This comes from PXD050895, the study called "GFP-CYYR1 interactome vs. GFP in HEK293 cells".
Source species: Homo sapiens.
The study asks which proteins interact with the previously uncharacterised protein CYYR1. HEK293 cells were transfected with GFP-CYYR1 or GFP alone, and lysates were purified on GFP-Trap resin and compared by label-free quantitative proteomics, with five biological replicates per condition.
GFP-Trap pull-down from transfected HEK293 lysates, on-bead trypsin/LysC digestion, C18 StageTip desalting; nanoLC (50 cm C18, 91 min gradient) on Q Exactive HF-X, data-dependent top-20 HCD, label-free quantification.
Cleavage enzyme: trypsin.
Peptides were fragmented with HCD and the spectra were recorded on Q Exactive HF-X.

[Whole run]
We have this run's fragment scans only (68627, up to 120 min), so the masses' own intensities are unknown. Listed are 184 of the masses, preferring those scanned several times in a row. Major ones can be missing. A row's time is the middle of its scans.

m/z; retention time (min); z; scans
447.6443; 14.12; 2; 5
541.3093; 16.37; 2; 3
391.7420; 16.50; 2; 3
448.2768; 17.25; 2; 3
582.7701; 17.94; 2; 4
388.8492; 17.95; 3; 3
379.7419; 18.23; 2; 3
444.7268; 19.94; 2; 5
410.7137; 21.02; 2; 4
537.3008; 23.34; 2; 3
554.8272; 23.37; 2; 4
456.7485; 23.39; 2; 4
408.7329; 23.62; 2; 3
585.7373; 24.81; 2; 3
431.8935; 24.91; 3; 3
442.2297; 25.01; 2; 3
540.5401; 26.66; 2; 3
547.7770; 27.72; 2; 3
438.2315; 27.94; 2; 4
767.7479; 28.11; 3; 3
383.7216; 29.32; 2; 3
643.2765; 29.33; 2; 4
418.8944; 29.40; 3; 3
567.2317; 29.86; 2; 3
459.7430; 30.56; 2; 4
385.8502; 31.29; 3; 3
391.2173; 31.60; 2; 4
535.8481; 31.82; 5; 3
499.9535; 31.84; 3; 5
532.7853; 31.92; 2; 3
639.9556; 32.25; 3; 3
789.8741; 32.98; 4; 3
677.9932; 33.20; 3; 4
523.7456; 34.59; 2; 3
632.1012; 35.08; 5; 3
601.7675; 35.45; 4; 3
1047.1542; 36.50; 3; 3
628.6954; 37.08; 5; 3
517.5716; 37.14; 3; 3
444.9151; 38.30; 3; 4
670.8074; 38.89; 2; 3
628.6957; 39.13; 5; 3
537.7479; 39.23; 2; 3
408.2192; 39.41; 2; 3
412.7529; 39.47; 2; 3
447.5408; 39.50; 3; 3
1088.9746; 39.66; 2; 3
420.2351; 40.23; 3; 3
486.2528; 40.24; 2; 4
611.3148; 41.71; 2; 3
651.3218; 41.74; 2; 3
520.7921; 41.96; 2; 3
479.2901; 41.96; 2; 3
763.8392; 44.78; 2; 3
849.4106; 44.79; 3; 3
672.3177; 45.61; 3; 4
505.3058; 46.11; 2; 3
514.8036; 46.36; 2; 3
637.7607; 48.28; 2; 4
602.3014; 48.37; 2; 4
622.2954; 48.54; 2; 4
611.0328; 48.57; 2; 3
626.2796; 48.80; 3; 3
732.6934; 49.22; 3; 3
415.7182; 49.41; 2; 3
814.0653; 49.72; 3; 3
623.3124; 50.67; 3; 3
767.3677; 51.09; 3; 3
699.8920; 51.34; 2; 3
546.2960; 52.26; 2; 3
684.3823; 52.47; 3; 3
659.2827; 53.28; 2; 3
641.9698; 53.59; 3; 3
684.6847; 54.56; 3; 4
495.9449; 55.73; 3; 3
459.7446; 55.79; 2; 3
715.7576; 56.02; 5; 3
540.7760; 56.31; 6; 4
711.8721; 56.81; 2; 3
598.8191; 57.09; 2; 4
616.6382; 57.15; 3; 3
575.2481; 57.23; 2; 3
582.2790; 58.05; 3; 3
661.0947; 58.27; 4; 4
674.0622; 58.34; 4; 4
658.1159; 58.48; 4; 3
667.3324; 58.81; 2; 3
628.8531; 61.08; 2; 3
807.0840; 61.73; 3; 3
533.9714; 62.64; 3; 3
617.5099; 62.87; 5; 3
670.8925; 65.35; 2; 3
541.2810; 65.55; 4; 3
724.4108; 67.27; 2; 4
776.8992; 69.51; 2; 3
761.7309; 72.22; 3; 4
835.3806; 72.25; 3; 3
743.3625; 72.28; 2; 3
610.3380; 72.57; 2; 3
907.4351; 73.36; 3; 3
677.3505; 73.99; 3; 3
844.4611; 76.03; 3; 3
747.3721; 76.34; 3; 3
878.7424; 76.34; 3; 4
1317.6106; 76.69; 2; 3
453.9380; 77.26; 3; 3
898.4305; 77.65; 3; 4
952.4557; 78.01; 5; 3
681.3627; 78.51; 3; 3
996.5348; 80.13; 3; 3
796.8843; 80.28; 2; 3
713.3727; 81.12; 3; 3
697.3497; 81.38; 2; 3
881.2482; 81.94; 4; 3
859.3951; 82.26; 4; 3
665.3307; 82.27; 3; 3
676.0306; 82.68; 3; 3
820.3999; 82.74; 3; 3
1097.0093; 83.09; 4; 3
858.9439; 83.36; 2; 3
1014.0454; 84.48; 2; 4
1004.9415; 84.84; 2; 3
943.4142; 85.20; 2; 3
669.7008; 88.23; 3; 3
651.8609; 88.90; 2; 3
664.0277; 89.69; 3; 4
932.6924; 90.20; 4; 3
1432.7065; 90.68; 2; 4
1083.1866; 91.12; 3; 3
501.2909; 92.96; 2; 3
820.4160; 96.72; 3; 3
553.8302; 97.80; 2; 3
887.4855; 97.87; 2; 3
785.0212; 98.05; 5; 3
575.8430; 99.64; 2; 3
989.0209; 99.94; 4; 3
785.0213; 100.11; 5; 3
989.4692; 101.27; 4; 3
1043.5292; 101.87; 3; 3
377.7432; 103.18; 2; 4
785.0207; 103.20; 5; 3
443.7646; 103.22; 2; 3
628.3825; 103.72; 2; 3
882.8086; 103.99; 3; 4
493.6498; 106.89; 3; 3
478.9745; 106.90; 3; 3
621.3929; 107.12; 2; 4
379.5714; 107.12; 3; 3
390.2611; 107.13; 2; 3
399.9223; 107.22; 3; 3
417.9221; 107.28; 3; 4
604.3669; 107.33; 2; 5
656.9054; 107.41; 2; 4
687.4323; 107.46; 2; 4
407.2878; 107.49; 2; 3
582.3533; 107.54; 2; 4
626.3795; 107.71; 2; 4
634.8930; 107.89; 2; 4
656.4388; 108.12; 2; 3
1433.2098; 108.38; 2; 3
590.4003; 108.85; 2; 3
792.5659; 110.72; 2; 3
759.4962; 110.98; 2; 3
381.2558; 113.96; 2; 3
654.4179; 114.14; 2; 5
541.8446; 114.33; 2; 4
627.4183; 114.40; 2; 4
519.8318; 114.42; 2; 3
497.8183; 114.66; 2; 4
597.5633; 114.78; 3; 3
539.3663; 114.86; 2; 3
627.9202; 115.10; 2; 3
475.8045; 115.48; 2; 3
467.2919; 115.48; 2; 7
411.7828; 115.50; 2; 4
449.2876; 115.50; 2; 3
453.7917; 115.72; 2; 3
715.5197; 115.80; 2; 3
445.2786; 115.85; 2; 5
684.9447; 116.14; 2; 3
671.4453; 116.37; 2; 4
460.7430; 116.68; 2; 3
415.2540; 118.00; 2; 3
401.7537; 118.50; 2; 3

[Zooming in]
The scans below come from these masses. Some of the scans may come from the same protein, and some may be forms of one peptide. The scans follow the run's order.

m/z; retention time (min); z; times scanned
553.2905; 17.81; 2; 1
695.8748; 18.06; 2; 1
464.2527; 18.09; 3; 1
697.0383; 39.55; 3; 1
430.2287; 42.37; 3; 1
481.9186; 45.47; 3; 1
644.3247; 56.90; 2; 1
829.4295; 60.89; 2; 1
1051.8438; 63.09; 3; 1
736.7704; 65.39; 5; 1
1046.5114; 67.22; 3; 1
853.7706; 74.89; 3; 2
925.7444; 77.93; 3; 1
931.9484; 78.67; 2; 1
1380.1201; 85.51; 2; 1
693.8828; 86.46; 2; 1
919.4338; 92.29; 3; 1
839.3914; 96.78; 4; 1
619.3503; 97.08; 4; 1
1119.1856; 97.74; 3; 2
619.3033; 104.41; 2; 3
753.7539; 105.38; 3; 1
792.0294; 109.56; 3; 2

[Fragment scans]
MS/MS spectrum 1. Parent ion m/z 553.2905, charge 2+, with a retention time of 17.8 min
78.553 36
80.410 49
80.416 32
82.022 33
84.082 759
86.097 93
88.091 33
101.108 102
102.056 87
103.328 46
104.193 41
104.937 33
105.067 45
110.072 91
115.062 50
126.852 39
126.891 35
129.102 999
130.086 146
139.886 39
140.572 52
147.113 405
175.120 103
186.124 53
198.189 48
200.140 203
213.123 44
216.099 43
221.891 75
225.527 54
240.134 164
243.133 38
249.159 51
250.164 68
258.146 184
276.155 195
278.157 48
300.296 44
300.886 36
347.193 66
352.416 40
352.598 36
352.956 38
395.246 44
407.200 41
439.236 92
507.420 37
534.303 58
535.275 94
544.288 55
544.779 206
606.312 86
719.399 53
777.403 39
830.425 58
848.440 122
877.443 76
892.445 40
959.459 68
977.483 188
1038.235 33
Proposed peptide: KEELASTAEK (secure)
Protein: DnaJ homolog subfamily C member 12 (DNAJC12, Q9UKB3)
Assignments:
  84.082 imm(K-NH3)
  86.097 imm(L/I)
  101.108 a1
  102.056 imm(E)
  129.102 y1-H2O
  130.086 y1-NH3
  147.113 y1
  240.134 b2-H2O
  258.146 b2
  276.155 y2
  347.193 y3
  407.200 b8-NH3^2
  535.275 y5
  544.288 parent-H2O^2
  544.779 parent-NH3^2
  606.312 y6
  719.399 y7
  830.425 b8
  848.440 y8
  959.459 b9
  977.483 y9

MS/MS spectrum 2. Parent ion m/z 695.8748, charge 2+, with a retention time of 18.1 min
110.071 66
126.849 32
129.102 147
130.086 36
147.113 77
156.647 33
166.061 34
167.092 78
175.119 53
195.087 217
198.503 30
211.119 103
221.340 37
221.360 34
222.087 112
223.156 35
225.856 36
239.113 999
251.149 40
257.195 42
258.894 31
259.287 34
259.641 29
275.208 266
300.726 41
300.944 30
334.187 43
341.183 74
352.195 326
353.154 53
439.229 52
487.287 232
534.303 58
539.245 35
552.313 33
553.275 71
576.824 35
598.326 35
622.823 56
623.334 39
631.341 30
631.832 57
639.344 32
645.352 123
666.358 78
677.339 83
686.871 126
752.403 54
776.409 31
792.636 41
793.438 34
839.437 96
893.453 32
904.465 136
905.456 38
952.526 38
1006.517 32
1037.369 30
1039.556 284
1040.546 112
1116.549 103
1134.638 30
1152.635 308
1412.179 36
Proposed peptide: THLSLSHQPDKK (secure)
Protein: Monofunctional C1-tetrahydrofolate synthase, mitochondrial (MTHFD1L, Q6UB35)
Assignments:
  110.071 imm(H)
  129.102 y1-H2O
  130.086 y1-NH3
  147.113 y1
  211.119 a2
  223.156 internal HL-CO
  239.113 b2
  251.149 internal HL
  257.195 y2-H2O
  275.208 y2
  334.187 b3-H2O
  341.183 internal PDK
  352.195 b3
  353.154 internal SHQ
  439.229 b4
  487.287 y4
  534.303 b5-H2O
  552.313 b5
  576.824 y10^2
  598.326 y5-NH3
  622.823 b11^2
  639.344 b6
  645.352 y11^2
  686.871 parent-H2O^2
  752.403 y6
  776.409 b7
  839.437 y7
  904.465 b8
  952.526 y8
  1039.556 y9
  1116.549 b10
  1134.638 y10-H2O
  1152.635 y10

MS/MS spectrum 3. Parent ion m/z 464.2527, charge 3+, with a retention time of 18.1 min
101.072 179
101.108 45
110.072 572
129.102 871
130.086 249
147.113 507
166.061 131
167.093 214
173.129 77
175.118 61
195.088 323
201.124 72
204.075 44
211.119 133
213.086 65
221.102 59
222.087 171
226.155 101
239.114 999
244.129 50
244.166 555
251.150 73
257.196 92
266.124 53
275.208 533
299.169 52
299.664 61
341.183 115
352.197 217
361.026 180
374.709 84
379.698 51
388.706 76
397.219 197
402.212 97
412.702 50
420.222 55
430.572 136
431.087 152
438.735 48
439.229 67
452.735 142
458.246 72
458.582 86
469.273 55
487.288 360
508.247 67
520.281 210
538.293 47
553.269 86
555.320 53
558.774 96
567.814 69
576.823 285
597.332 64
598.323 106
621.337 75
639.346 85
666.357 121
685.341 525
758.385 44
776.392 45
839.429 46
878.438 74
Same neutral mass as scan 2, at another charge and at about the same time. Shared peaks include scan 2's b3, b4, b6, y1, y2, y4, y7 and y10^2.
Proposed peptide: THLSLSHQPDKK (secure)
Protein: Monofunctional C1-tetrahydrofolate synthase, mitochondrial (MTHFD1L, Q6UB35)
Assignments:
  101.072 imm(Q)
  101.108 imm(K)
  110.072 imm(H)
  129.102 y1-H2O
  130.086 y1-NH3
  147.113 y1
  173.129 internal LS-CO
  201.124 internal LS
  211.119 a2
  213.086 internal PD
  221.102 b2-H2O
  239.114 b2
  244.129 internal DK
  251.150 internal HL
  257.196 y2-H2O
  266.124 internal HQ
  275.208 y2
  299.169 y5-H2O^2
  299.664 y5-NH3^2
  341.183 internal PDK
  352.197 b3
  379.698 b7-H2O^2
  388.706 b7^2
  420.222 y7^2
  430.572 y11^3
  439.229 b4
  452.735 b8^2
  458.246 parent-H2O^3
  458.582 parent-NH3^3
  469.273 y4-H2O
  487.288 y4
  520.281 y9^2
  558.774 b10^2
  567.814 y10-H2O^2
  576.823 y10^2
  597.332 y5-H2O
  598.323 y5-NH3
  621.337 b6-H2O
  639.346 b6
  839.429 y7

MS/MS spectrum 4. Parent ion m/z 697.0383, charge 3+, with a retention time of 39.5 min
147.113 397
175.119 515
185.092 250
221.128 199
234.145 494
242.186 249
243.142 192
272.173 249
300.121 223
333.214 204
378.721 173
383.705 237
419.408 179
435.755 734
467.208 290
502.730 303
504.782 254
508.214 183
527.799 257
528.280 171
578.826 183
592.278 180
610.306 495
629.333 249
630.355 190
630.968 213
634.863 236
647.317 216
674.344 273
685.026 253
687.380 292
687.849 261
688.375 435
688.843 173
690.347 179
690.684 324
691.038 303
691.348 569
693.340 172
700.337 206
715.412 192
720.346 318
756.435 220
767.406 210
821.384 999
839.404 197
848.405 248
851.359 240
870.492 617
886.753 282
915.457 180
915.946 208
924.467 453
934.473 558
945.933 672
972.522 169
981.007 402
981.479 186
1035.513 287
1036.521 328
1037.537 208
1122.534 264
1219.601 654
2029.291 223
Proposed peptide: KLGINKTDPSTLTEEEVSK (secure)
Protein: Monofunctional C1-tetrahydrofolate synthase, mitochondrial (MTHFD1L, Q6UB35)
Assignments:
  147.113 y1
  185.092 internal PS
  234.145 y2
  242.186 b2
  300.121 internal DPS
  333.214 y3
  435.755 b8^2
  527.799 b10^2
  610.306 y11^2
  634.863 b12^2
  691.038 parent-H2O^3
  720.346 y6
  821.384 y7
  839.404 y15^2
  870.492 b8
  915.457 y17-H2O^2
  915.946 y17-NH3^2
  924.467 y17^2
  934.473 y8
  981.007 y18^2
  1035.513 y9
  1036.521 y9 iso1
  1219.601 y11

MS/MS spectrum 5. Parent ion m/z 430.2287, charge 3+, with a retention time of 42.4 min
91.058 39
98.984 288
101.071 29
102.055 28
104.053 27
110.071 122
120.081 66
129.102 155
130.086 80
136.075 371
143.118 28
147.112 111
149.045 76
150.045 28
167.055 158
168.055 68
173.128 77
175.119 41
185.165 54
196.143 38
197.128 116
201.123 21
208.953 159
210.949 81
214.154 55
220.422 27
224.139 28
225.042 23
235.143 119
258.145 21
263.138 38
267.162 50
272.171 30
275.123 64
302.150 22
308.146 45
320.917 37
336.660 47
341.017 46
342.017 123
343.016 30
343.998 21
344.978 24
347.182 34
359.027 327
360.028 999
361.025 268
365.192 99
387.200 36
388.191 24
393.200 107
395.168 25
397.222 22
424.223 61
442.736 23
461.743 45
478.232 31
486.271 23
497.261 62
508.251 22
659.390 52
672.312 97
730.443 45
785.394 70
Proposed peptide: QLYVLGHEAMK (secure)
Protein: Ubiquitin-like modifier-activating enzyme 1 (UBA1, P22314)
Assignments:
  101.071 a1
  102.055 imm(E)
  104.053 imm(M)
  110.071 imm(H)
  129.102 y1-H2O
  130.086 y1-NH3
  136.075 imm(Y)
  147.112 y1
  214.154 a2
  224.139 b2-H2O
  308.146 y5^2
  336.660 y6^2
  387.200 b3-H2O
  393.200 y7^2
  395.168 internal GHEA
  397.222 b7-H2O^2
  424.223 parent-H2O^3
  442.736 y8^2
  461.743 b8-H2O^2
  478.232 y4
  486.271 b4-H2O
  497.261 b9-H2O^2
  672.312 y6
  785.394 y7

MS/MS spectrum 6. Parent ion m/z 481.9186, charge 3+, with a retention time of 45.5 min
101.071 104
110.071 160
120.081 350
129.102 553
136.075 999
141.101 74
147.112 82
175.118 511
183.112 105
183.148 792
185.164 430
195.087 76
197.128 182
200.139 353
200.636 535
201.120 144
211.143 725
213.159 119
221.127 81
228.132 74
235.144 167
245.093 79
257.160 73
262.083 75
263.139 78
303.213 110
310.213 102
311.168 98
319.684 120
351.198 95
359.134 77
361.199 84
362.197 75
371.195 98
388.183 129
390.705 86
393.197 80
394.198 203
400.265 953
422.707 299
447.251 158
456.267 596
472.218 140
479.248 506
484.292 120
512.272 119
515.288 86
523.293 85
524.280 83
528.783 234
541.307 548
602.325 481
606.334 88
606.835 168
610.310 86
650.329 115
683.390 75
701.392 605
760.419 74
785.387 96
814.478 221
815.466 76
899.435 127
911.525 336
Proposed peptide: [Gln->pyro-Glu]-QLYVLGHEAM[Oxidation]KR (secure)
Protein: Ubiquitin-like modifier-activating enzyme 1 (UBA1, P22314)
Assignments:
  101.071 imm(Q)
  110.071 imm(H)
  136.075 imm(Y)
  175.118 y1
  197.128 a2
  303.213 y2
  362.197 y6-CH4SO^2
  388.183 b3
  390.705 y7-CH4SO^2
  394.198 y6^2
  422.707 y7^2
  447.251 y8-CH4SO^2
  479.248 y8^2
  528.783 y9^2
  610.310 y10^2
  650.329 y5

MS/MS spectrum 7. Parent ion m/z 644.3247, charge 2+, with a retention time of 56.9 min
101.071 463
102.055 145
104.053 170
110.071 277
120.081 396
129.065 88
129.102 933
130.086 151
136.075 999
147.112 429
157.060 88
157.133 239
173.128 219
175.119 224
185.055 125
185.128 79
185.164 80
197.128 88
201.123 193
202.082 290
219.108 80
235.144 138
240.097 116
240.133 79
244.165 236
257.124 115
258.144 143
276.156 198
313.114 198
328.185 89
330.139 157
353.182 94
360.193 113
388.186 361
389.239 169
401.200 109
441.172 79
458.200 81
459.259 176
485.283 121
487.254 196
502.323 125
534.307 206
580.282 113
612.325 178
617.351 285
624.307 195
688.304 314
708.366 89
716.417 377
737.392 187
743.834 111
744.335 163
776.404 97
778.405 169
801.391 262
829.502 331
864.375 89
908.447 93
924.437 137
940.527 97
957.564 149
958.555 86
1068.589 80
Against scan 6, the neutral mass is about 156.10 Da lighter. Recurring here: scan 6's b3. Shifted by that mass, divided by the ion's charge: scan 6's y2 to 147.112 (y1 here), y8^2 to 401.200 (y7^2 here).
Proposed peptide: [Gln->pyro-Glu]-QLYVLGHEAM[Oxidation]K (probable)
Protein: Ubiquitin-like modifier-activating enzyme 1 (UBA1, P22314)
Assignments:
  101.071 imm(Q)
  102.055 imm(E)
  104.053 imm(M)
  110.071 imm(H)
  129.102 y1-H2O
  130.086 y1-NH3
  136.075 imm(Y)
  147.112 y1
  197.128 a2
  360.193 a3
  388.186 b3
  401.200 y7^2
  459.259 a4
  487.254 b4
  612.325 parent-CH4SO^2
  624.307 y6-CH4SO
  688.304 y6
  737.392 y7-CH4SO
  776.404 b7-H2O
  801.391 y7
Looks chimeric with: SNQQLVDIIEK [z=2] - b2 202.082, y2 276.156, b3 330.139, y3 389.239, b4 458.200, y4 502.323, y5 617.351, y6 716.417, y7 829.502, y8 957.564

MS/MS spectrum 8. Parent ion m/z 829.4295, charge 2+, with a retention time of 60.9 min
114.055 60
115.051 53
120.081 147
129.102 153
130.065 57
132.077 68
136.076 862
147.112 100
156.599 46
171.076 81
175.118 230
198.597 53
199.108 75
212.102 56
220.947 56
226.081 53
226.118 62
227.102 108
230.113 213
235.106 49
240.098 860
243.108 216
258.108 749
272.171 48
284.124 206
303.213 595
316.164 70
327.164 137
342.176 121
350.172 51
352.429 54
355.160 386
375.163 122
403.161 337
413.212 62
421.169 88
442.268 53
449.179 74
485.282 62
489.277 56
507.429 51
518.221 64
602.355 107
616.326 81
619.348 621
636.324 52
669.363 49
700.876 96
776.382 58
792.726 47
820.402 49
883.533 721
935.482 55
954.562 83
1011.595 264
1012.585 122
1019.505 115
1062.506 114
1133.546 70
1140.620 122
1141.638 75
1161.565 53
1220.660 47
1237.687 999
Proposed peptide: [Acetyl]-AGSYPEGAPAILADKR (secure)
Protein: tRNA N(3)-cytidine methyltransferase METTL2B (METTL2B, Q6P1Q9)
Assignments:
  114.055 b1
  136.076 imm(Y)
  171.076 b2
  175.118 y1
  199.108 internal PE-CO
  226.118 internal GAP
  227.102 internal PE
  230.113 a3
  240.098 b3-H2O
  258.108 b3
  284.124 internal PEG
  303.213 y2
  355.160 internal PEGA
  403.161 b4-H2O
  421.169 b4
  442.268 y8^2
  489.277 y4
  518.221 b5
  602.355 y5
  619.348 y12^2
  700.876 y13^2
  883.533 y8
  954.562 y9
  1011.595 y10
  1140.620 y11
  1220.660 y12-NH3
  1237.687 y12

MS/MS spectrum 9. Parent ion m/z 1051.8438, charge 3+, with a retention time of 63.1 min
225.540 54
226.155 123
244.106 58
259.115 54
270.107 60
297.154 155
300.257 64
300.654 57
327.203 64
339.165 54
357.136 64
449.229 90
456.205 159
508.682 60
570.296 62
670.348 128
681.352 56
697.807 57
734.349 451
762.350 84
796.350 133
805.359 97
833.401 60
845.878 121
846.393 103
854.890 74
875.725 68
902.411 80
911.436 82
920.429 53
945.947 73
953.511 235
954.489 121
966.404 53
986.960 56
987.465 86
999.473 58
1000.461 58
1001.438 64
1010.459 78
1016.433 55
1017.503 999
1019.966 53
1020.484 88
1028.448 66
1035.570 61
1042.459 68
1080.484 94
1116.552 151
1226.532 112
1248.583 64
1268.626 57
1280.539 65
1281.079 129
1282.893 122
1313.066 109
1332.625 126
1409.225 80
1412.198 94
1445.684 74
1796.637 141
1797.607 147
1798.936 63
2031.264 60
Proposed peptide: VSGPDPKPGSNCSPAQSVLSEVPSVPTNGM[Oxidation]AK (probable)
Protein: Ubiquitin-like modifier-activating enzyme 1 (UBA1, P22314)
Assignments:
  226.155 internal PK
  270.107 internal GPD
  297.154 internal PAQ
  357.136 internal SGPD
  456.205 b5
  670.348 y7-CH4SO
  681.352 b7
  697.807 b15^2
  734.349 y7
  796.350 b17-H2O^2
  805.359 b17^2
  833.401 y8
  845.878 b18-H2O^2
  846.393 b18-NH3^2
  854.890 b18^2
  911.436 b19^2
  920.429 y9
  945.947 b20-H2O^2
  999.473 y10-H2O
  1000.461 y10-NH3
  1010.459 b21-H2O^2
  1017.503 y10
  1116.552 y11
  1226.532 b13
  1332.625 y13

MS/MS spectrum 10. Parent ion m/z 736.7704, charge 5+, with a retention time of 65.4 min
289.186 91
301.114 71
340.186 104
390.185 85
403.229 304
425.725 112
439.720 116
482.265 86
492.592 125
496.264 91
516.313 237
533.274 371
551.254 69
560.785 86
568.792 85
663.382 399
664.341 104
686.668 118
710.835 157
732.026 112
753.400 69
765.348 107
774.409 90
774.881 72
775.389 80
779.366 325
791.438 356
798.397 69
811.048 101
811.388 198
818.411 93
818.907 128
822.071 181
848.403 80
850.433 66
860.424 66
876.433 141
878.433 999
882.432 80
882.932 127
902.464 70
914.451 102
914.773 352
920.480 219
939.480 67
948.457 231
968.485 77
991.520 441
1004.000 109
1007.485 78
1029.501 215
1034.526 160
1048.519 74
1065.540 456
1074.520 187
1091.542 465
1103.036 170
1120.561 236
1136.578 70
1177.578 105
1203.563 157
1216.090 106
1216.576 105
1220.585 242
Proposed peptide: IHENGFFKDRHWLFTEFPELAPSQNQNHLK (probable)
Protein: tRNA N(3)-cytidine methyltransferase METTL2B (METTL2B, Q6P1Q9) (or a close relative)
Assignments:
  301.114 internal ENG
  340.186 internal PEL
  492.592 y13^3
  533.274 y9^2
  551.254 b5
  568.792 y10^2
  686.668 b16^3
  753.400 y6
  811.048 b19^3
  811.388 b19^3 iso1
  876.433 y15^2
  914.451 b14^2
  968.485 y8
  1029.501 b16^2
  1048.519 y9-NH3
  1065.540 y9
  1103.036 b17^2
  1136.578 y10
  1216.090 b19^2
Looks chimeric with: LGEHNIDVLEGNEQFINAAK [z=3] - y3 289.186, y4 403.229, y5 516.313, y6 663.382, b6 664.341, b7 779.366, y7 791.438, b8 878.433, y8 920.480, b9 991.520, y9 1034.526, y10 1091.542, b10 1120.561, b11 1177.578, y11 1220.585

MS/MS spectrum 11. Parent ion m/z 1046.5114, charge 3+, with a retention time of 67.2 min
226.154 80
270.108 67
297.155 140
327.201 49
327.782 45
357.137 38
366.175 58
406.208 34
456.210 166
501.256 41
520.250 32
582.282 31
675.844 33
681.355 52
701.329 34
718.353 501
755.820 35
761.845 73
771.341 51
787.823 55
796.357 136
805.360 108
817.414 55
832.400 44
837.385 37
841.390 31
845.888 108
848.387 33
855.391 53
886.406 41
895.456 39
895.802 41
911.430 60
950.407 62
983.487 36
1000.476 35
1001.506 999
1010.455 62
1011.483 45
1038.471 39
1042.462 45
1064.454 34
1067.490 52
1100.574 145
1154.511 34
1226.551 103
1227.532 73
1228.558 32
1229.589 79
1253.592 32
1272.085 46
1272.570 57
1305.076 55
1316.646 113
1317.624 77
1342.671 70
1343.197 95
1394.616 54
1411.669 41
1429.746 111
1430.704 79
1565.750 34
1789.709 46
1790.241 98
Compared with scan 9, the neutral mass is about 16.00 Da lighter. Shared peaks include that scan's b5, b7, b13, b17^2 and b19^2. Moved by the same mass: that scan's y7 to 718.353, y8 to 817.414, y10 to 1001.506, y11 to 1100.574, y13 to 1316.646.
Proposed peptide: VSGPDPKPGSNCSPAQSVLSEVPSVPTNGMAK (probable)
Protein: Ubiquitin-like modifier-activating enzyme 1 (UBA1, P22314)
Assignments:
  226.154 internal PK
  270.108 internal GPD
  297.155 internal PAQ
  357.137 internal SGPD
  406.208 y4
  456.210 b5
  501.256 y10^2
  520.250 y5
  681.355 b7
  701.329 y7-NH3
  718.353 y7
  761.845 b16^2
  796.357 b17-H2O^2
  805.360 b17^2
  817.414 y8
  845.888 b18-H2O^2
  911.430 b19^2
  983.487 y10-H2O
  1001.506 y10
  1100.574 y11
  1226.551 b13
  1316.646 y13
  1394.616 b15
  1429.746 y14

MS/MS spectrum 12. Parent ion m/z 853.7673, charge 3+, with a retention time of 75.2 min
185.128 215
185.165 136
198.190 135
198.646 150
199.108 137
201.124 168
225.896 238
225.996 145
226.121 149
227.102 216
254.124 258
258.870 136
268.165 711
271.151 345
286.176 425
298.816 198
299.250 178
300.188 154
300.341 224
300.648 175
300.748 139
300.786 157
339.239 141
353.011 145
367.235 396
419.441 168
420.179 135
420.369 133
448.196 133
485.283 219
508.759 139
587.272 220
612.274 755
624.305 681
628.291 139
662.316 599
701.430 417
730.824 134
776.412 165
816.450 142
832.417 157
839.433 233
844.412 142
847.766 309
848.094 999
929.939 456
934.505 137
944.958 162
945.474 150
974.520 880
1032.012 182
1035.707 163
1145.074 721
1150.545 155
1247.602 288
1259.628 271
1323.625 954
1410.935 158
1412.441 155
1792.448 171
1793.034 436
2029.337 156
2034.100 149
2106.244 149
Proposed peptide: NRPEDYQGGRTGEAIVDAALSALR (probable)
Protein: Protein disulfide-isomerase A6 (PDIA6, Q15084)
Assignments:
  254.124 b2-NH3
  271.151 b2
  587.272 b10^2
  612.274 b5
  701.430 y7
  730.824 b13^2
  816.450 y8
  847.766 parent-H2O^3
  848.094 parent-NH3^3
  929.939 b17^2
  974.520 y19^2
  1032.012 y20^2
  1145.074 y22^2

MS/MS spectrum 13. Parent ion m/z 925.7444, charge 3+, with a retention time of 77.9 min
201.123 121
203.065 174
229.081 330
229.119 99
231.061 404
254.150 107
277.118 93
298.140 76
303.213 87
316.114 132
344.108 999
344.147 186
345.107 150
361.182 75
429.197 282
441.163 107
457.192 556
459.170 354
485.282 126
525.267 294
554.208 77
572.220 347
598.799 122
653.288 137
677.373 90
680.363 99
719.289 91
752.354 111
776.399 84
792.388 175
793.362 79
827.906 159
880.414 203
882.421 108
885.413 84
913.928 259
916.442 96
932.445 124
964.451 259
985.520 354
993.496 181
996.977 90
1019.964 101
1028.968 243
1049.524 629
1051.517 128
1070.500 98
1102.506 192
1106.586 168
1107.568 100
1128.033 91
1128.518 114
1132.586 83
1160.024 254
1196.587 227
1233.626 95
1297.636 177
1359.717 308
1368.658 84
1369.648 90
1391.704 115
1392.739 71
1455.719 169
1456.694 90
Proposed peptide: [Acetyl]-ADDLDFETGDAGASATFPM[Oxidation]QCSALRK (secure)
Protein: Eukaryotic translation initiation factor 5A-1 (EIF5A, P63241) (or a close relative)
Assignments:
  201.123 internal DL-CO
  203.065 internal DD-CO
  229.081 b2
  229.119 internal DL
  231.061 internal DD
  277.118 internal FE
  303.213 y2
  316.114 a3
  344.108 b3
  344.147 internal DDL
  429.197 a4
  457.192 b4
  459.170 internal DDLD
  525.267 y9^2
  554.208 b5-H2O
  572.220 b5
  598.799 y10^2
  677.373 y6
  719.289 b6
  792.388 y15^2
  827.906 y16^2
  885.413 y17^2
  913.928 y18^2
  964.451 y19^2
  985.520 y9-CH4SO
  996.977 y20-CH4SO^2
  1019.964 y20-H2O^2
  1028.968 y20^2
  1049.524 y9
  1102.506 y21^2
  1132.586 y10-CH4SO
  1160.024 y22^2
  1196.587 y10
  1297.636 y11
  1368.658 y12
  1391.704 y13-CH4SO
  1455.719 y13

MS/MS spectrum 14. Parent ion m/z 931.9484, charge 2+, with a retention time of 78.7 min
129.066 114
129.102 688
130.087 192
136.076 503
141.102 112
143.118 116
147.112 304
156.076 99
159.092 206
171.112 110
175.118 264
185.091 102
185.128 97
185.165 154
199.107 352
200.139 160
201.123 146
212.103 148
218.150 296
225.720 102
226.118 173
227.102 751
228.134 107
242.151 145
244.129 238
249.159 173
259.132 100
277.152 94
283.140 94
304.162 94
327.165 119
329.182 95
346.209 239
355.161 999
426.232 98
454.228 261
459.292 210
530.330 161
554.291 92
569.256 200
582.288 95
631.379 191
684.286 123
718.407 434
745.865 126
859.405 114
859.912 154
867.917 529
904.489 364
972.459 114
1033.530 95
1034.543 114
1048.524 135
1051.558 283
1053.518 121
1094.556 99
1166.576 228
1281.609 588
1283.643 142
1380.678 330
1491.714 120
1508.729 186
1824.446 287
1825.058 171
Proposed peptide: IGADPDDILGSNHTYFK (probable)
Protein: Voltage-gated potassium channel KCNC3 (KCNC3, Q14003)
Assignments:
  129.102 y1-H2O
  130.087 y1-NH3
  136.076 imm(Y)
  143.118 a2
  147.112 y1
  171.112 b2
  242.151 b3
  277.152 y2-NH3
  426.232 a5
  454.228 b5
  569.256 b6
  684.286 b7
  1048.524 y9-H2O

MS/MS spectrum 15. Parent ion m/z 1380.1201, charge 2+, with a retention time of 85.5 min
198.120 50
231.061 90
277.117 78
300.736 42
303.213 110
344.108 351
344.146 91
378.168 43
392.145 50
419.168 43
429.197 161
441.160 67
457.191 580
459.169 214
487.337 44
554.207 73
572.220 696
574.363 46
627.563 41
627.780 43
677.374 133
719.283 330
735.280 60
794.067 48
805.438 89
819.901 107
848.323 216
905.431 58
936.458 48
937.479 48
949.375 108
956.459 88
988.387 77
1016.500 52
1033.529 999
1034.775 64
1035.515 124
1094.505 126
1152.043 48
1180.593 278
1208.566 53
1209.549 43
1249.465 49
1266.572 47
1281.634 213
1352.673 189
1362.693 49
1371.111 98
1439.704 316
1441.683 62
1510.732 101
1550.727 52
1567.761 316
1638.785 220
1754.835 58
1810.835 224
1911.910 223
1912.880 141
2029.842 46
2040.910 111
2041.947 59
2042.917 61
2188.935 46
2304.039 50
Against scan 13, this peptide measures about 15.99 Da lighter. Recurring here: that scan's b3, b4, b5, b6, y2 and y6. Moved by the same mass: scan 13's y9 to 1033.529, y10 to 1180.593, y11 to 1281.634, y12 to 1352.673, y13 to 1439.704.
Proposed peptide: [Acetyl]-ADDLDFETGDAGASATFPMQCSALRK (secure)
Protein: Eukaryotic translation initiation factor 5A-1 (EIF5A, P63241) (or a close relative)
Assignments:
  231.061 internal DD
  277.117 internal FE
  303.213 y2
  344.108 b3
  392.145 internal DFE
  429.197 a4
  457.191 b4
  459.169 internal DDLD
  487.337 y4
  554.207 b5-H2O
  572.220 b5
  574.363 y5
  677.374 y6
  719.283 b6
  805.438 y7
  819.901 y16^2
  848.323 b7
  936.458 y8
  949.375 b8
  956.459 y19^2
  988.387 b9-H2O
  1016.500 y9-NH3
  1033.529 y9
  1094.505 y21^2
  1152.043 y22^2
  1180.593 y10
  1208.566 y23^2
  1249.465 b12
  1281.634 y11
  1352.673 y12
  1371.111 parent-H2O^2
  1439.704 y13
  1510.732 y14
  1550.727 y15-NH3
  1567.761 y15
  1638.785 y16
  1810.835 y18
  1911.910 y19
  2040.910 y20

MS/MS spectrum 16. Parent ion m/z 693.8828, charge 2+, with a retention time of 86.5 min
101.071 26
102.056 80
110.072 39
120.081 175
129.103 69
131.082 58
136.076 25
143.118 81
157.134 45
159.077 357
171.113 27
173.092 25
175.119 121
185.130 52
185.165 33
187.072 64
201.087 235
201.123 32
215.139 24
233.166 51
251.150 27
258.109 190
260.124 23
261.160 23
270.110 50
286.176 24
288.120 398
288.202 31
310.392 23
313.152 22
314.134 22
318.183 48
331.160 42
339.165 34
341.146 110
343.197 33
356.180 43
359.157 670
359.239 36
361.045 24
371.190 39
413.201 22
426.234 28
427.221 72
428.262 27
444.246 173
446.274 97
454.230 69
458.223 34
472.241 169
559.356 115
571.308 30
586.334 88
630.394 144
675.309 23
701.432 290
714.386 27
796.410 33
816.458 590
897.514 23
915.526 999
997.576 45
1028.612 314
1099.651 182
Proposed peptide: TGEAIVDAALSALR (secure)
Protein: Protein disulfide-isomerase A6 (PDIA6, Q15084)
Assignments:
  102.056 imm(E)
  131.082 a2
  157.134 internal AI-CO
  159.077 b2
  173.092 internal EA-CO
  175.119 y1
  185.130 internal AI
  187.072 internal GE
  201.087 internal EA
  201.123 internal LS
  258.109 internal GEA
  260.124 a3
  270.110 b3-H2O
  288.120 b3
  288.202 y2
  331.160 a4
  341.146 b4-H2O
  343.197 internal AALS
  359.157 b4
  359.239 y3
  371.190 internal GEAI
  428.262 y4-H2O
  444.246 a5
  446.274 y4
  454.230 b5-H2O
  472.241 b5
  559.356 y5
  571.308 b6
  630.394 y6
  701.432 y7
  816.458 y8
  897.514 y9-H2O
  915.526 y9
  1028.612 y10
  1099.651 y11

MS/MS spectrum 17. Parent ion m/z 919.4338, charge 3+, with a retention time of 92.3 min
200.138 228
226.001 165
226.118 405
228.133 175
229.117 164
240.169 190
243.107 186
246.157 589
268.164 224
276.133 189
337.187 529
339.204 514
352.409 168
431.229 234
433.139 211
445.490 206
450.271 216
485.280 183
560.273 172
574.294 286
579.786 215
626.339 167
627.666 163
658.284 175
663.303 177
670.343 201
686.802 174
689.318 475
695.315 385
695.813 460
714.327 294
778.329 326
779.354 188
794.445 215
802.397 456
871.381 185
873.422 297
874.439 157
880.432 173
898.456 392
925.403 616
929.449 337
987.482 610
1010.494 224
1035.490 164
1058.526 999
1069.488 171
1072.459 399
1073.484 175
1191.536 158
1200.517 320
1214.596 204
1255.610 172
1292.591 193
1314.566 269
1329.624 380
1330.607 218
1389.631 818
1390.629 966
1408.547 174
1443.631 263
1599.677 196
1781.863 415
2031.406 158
Proposed peptide: RIYDDDFFQNLDGVANALDNVDAR (secure)
Protein: Ubiquitin-like modifier-activating enzyme 1 (UBA1, P22314)
Assignments:
  228.133 internal GVA
  246.157 y2
  574.294 y5
  663.303 b5
  689.318 y6
  714.327 b11^2
  778.329 b6
  802.397 y7
  873.422 y8
  925.403 b7
  987.482 y9
  1058.526 y10
  1072.459 b8
  1200.517 b9
  1214.596 y12
  1314.566 b10
  1329.624 y13
  1599.677 b13

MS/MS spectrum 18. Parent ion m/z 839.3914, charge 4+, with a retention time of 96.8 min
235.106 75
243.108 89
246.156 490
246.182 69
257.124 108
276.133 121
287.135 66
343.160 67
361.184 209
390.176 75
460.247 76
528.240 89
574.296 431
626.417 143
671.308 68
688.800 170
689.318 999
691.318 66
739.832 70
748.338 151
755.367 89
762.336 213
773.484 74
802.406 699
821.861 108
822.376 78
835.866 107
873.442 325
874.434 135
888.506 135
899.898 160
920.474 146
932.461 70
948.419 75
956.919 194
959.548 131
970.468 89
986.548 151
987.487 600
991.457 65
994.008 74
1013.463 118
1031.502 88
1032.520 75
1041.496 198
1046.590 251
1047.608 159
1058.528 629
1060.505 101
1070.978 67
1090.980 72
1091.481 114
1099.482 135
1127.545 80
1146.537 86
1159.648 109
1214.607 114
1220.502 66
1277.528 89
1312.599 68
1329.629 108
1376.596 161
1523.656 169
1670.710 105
Compared with scan 17, the neutral mass is about 598.26 Da heavier. Shared peaks include that scan's y5, y6, y7, y8, y9, y10, y12 and y13. Moved by the same mass, divided by the ion's charge: that scan's b6 to 1376.596 (b12 here), b7 to 1523.656 (b13 here), b8 to 1670.710 (b14 here), b11^2 to 1013.463 (b17^2 here).
Proposed peptide: VGPDTERIYDDDFFQNLDGVANALDNVDAR (secure)
Protein: Ubiquitin-like modifier-activating enzyme 1 (UBA1, P22314)
Assignments:
  243.108 internal QN
  246.156 y2
  257.124 internal ANA
  276.133 internal FQ
  343.160 internal NLD
  361.184 y3
  390.176 internal FQN
  460.247 y4
  574.296 y5
  671.308 y6-H2O
  688.800 b12^2
  689.318 y6
  755.367 b7
  762.336 b13^2
  802.406 y7
  835.866 b14^2
  873.442 y8
  899.898 b15^2
  948.419 b16-NH3^2
  956.919 b16^2
  970.468 y9-NH3
  987.487 y9
  1013.463 b17^2
  1031.502 b9
  1041.496 y10-NH3
  1058.528 y10
  1070.978 b18^2
  1090.980 b19-NH3^2
  1091.481 b19-NH3^2 iso1
  1099.482 b19^2
  1146.537 b10
  1214.607 y12
  1312.599 y13-NH3
  1329.629 y13
  1376.596 b12
  1523.656 b13
  1670.710 b14

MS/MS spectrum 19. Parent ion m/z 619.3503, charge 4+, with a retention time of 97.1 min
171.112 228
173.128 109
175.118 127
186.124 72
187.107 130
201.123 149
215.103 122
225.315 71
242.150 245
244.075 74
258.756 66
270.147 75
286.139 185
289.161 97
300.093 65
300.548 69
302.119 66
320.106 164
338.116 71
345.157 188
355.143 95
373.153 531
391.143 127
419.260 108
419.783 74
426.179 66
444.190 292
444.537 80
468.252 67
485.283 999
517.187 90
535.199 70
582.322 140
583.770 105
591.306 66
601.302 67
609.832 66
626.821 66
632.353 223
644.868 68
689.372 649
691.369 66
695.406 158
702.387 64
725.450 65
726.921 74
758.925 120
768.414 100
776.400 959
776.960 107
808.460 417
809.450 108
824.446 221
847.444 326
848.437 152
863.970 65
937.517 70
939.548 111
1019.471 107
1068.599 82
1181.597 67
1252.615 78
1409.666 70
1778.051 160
Proposed peptide: AVDVLAKEIGLLADEIEIYGKSK (probable)
Protein: Monofunctional C1-tetrahydrofolate synthase, mitochondrial (MTHFD1L, Q6UB35)
Assignments:
  171.112 b2
  286.139 b3
  419.260 y4
  582.322 y5
  591.306 y10^2
  626.821 y11^2
  695.406 y6
  768.414 y14^2
  808.460 b8-H2O
  824.446 y7
  939.548 b9
  1181.597 y10

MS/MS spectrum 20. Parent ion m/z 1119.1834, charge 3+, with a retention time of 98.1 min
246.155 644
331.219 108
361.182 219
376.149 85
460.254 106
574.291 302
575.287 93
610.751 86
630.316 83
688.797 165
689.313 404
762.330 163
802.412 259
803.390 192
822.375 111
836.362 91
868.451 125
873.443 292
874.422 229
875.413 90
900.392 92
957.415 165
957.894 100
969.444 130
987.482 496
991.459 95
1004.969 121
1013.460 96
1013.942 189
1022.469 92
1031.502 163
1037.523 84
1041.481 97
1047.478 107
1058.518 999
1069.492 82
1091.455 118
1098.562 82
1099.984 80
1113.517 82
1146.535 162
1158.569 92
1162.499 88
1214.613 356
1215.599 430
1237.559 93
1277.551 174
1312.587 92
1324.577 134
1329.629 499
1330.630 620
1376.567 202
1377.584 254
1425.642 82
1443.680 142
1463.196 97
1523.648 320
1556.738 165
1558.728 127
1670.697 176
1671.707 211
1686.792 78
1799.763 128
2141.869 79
Proposed peptide: VGPDTERIYDDDFFQ[Deamidated]NLDGVANALDNVDAR (uncertain)
Protein: Ubiquitin-like modifier-activating enzyme 1 (UBA1, P22314), if the peptide is right
Assignments:
  246.155 y2
  361.182 y3
  460.254 y4
  574.291 y5
  688.797 b12^2
  689.313 y6
  762.330 b13^2
  802.412 y7
  868.451 b8
  873.443 y8
  900.392 b15^2
  957.415 b16^2
  987.482 y9
  1004.969 b17-H2O^2
  1013.942 b17^2
  1031.502 b9
  1041.481 y10-NH3
  1058.518 y10
  1091.455 b19-NH3^2
  1099.984 b19^2
  1113.517 parent-NH3^3
  1146.535 b10
  1214.613 y12
  1277.551 b23^2
  1312.587 y13-NH3
  1329.629 y13
  1330.630 y13 iso1
  1443.680 y25^2
  1523.648 b13
  1556.738 y15
  1799.763 b15

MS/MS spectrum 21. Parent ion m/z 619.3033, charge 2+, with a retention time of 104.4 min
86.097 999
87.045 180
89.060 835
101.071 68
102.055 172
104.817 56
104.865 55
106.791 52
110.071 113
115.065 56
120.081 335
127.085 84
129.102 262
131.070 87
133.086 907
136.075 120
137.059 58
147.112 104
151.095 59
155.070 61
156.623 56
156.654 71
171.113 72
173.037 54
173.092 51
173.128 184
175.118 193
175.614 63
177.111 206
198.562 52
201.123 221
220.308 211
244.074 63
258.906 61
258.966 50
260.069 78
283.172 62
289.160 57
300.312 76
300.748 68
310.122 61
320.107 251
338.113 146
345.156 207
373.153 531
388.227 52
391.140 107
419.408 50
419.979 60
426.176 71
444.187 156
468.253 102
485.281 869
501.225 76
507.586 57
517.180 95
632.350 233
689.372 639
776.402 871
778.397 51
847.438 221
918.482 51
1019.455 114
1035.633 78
Proposed peptide: unidentified

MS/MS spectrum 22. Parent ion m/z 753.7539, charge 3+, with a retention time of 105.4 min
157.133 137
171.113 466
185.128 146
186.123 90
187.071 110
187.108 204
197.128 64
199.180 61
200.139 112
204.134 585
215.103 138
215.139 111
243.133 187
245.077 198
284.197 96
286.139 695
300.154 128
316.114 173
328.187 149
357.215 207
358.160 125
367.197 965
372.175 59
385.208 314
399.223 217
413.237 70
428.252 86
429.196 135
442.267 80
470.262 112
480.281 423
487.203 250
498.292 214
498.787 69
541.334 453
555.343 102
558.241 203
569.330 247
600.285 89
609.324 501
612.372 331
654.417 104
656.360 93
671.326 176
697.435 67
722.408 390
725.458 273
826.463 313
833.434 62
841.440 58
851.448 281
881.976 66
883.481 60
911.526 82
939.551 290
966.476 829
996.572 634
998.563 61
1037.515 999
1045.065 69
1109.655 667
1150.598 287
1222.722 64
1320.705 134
Against scan 19, the neutral mass is about 215.13 Da lighter. Recurring here: scan 19's b2, b3 and b9. Shifted by that mass: scan 19's y4 to 204.134 (y2 here), y5 to 367.197 (y3 here), y6 to 480.281 (y4 here), y7 to 609.324 (y5 here), y10 to 966.476 (y8 here).
Proposed peptide: AVDVLAKEIGLLADEIEIYGK (secure)
Protein: Monofunctional C1-tetrahydrofolate synthase, mitochondrial (MTHFD1L, Q6UB35)
Assignments:
  157.133 internal LA-CO
  171.113 b2
  185.128 internal LA
  186.123 y2-H2O
  187.071 internal AD
  187.108 y2-NH3
  200.139 internal AK
  204.134 y2
  215.103 internal VD
  215.139 internal EI-CO
  243.133 internal EI
  245.077 internal DE
  284.197 internal VLA
  286.139 b3
  300.154 internal EIG
  316.114 internal ADE
  328.187 internal DVL
  357.215 a4
  358.160 internal DEI
  367.197 y3
  372.175 internal EIE
  385.208 b4
  399.223 internal DVLA
  413.237 internal EIGL
  428.252 internal KEIG
  429.196 internal LADE
  442.267 internal LAKE
  480.281 y4
  487.203 internal DEIE
  498.292 b5
  498.787 b10^2
  541.334 a6
  569.330 b6
  609.324 y5
  722.408 y6
  826.463 b8
  833.434 y7-H2O
  851.448 y7
  881.976 b17-NH3^2
  939.551 b9
  966.476 y8
  996.572 b10
  1037.515 y9
  1045.065 y19^2
  1109.655 b11
  1150.598 y10
  1320.705 y12

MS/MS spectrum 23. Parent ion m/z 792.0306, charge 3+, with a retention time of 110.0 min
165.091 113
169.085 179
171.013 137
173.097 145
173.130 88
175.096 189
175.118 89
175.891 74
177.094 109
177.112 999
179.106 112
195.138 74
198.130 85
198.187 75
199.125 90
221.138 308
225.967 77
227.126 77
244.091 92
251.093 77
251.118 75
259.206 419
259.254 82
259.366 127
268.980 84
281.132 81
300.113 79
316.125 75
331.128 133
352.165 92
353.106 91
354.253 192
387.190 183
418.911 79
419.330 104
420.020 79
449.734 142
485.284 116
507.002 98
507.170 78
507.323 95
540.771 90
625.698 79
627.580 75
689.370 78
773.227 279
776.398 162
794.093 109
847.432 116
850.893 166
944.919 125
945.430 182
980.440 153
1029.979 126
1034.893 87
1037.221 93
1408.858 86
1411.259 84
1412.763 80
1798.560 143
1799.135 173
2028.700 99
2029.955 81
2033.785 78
Proposed peptide: no confident match

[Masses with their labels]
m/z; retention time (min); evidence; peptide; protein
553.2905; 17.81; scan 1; KEELASTAEK; DNAJC12
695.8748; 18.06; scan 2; THLSLSHQPDKK; MTHFD1L
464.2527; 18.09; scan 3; THLSLSHQPDKK; MTHFD1L
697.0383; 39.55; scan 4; KLGINKTDPSTLTEEEVSK; MTHFD1L
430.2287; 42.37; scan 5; QLYVLGHEAMK; UBA1
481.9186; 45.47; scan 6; [Gln->pyro-Glu]-QLYVLGHEAM[Oxidation]KR; UBA1
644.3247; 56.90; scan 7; [Gln->pyro-Glu]-QLYVLGHEAM[Oxidation]K; UBA1
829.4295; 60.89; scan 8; [Acetyl]-AGSYPEGAPAILADKR; METTL2B
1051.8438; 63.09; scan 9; VSGPDPKPGSNCSPAQSVLSEVPSVPTNGM[Oxidation]AK; UBA1
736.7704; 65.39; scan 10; IHENGFFKDRHWLFTEFPELAPSQNQNHLK; METTL2B (or a close relative)
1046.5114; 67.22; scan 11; VSGPDPKPGSNCSPAQSVLSEVPSVPTNGMAK; UBA1
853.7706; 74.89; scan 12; NRPEDYQGGRTGEAIVDAALSALR; PDIA6
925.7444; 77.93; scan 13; [Acetyl]-ADDLDFETGDAGASATFPM[Oxidation]QCSALRK; EIF5A (or a close relative)
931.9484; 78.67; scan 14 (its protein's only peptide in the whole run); IGADPDDILGSNHTYFK; KCNC3 (rests on one peptide)
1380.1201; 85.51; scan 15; [Acetyl]-ADDLDFETGDAGASATFPMQCSALRK; EIF5A (or a close relative)
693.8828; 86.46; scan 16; TGEAIVDAALSALR; PDIA6
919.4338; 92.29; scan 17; RIYDDDFFQNLDGVANALDNVDAR; UBA1
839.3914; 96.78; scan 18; VGPDTERIYDDDFFQNLDGVANALDNVDAR; UBA1
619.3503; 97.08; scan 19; AVDVLAKEIGLLADEIEIYGKSK; MTHFD1L
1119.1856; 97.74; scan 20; VGPDTERIYDDDFFQ[Deamidated]NLDGVANALDNVDAR (only a guess); UBA1, if the peptide is right
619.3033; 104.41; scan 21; no label; -
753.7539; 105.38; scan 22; AVDVLAKEIGLLADEIEIYGK; MTHFD1L
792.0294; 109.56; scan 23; no label; -

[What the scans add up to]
- Scans 2, 3, 4, 19 and 22: 4 peptides of Monofunctional C1-tetrahydrofolate synthase, mitochondrial (MTHFD1L, Q6UB35). These scans cover residues 373-395, 542-560 and 910-921 of its 978 residues.
- Scans 5, 6, 7, 9, 11, 17 and 18: 5 peptides of Ubiquitin-like modifier-activating enzyme 1 (UBA1, P22314). These scans cover residues 12-43, 58-69 and 552-581 of its 1058 residues. Scan 20 may belong here too.
- Scans 8 and 10: 2 peptides of tRNA N(3)-cytidine methyltransferase METTL2B (METTL2B, Q6P1Q9). These scans cover residues 2-17 and 84-113 of its 378 residues. 1 of the peptides could also come from a close relative.
- Scans 12 and 16: 2 peptides of Protein disulfide-isomerase A6 (PDIA6, Q15084). These scans cover residues 109-132 of its 440 residues.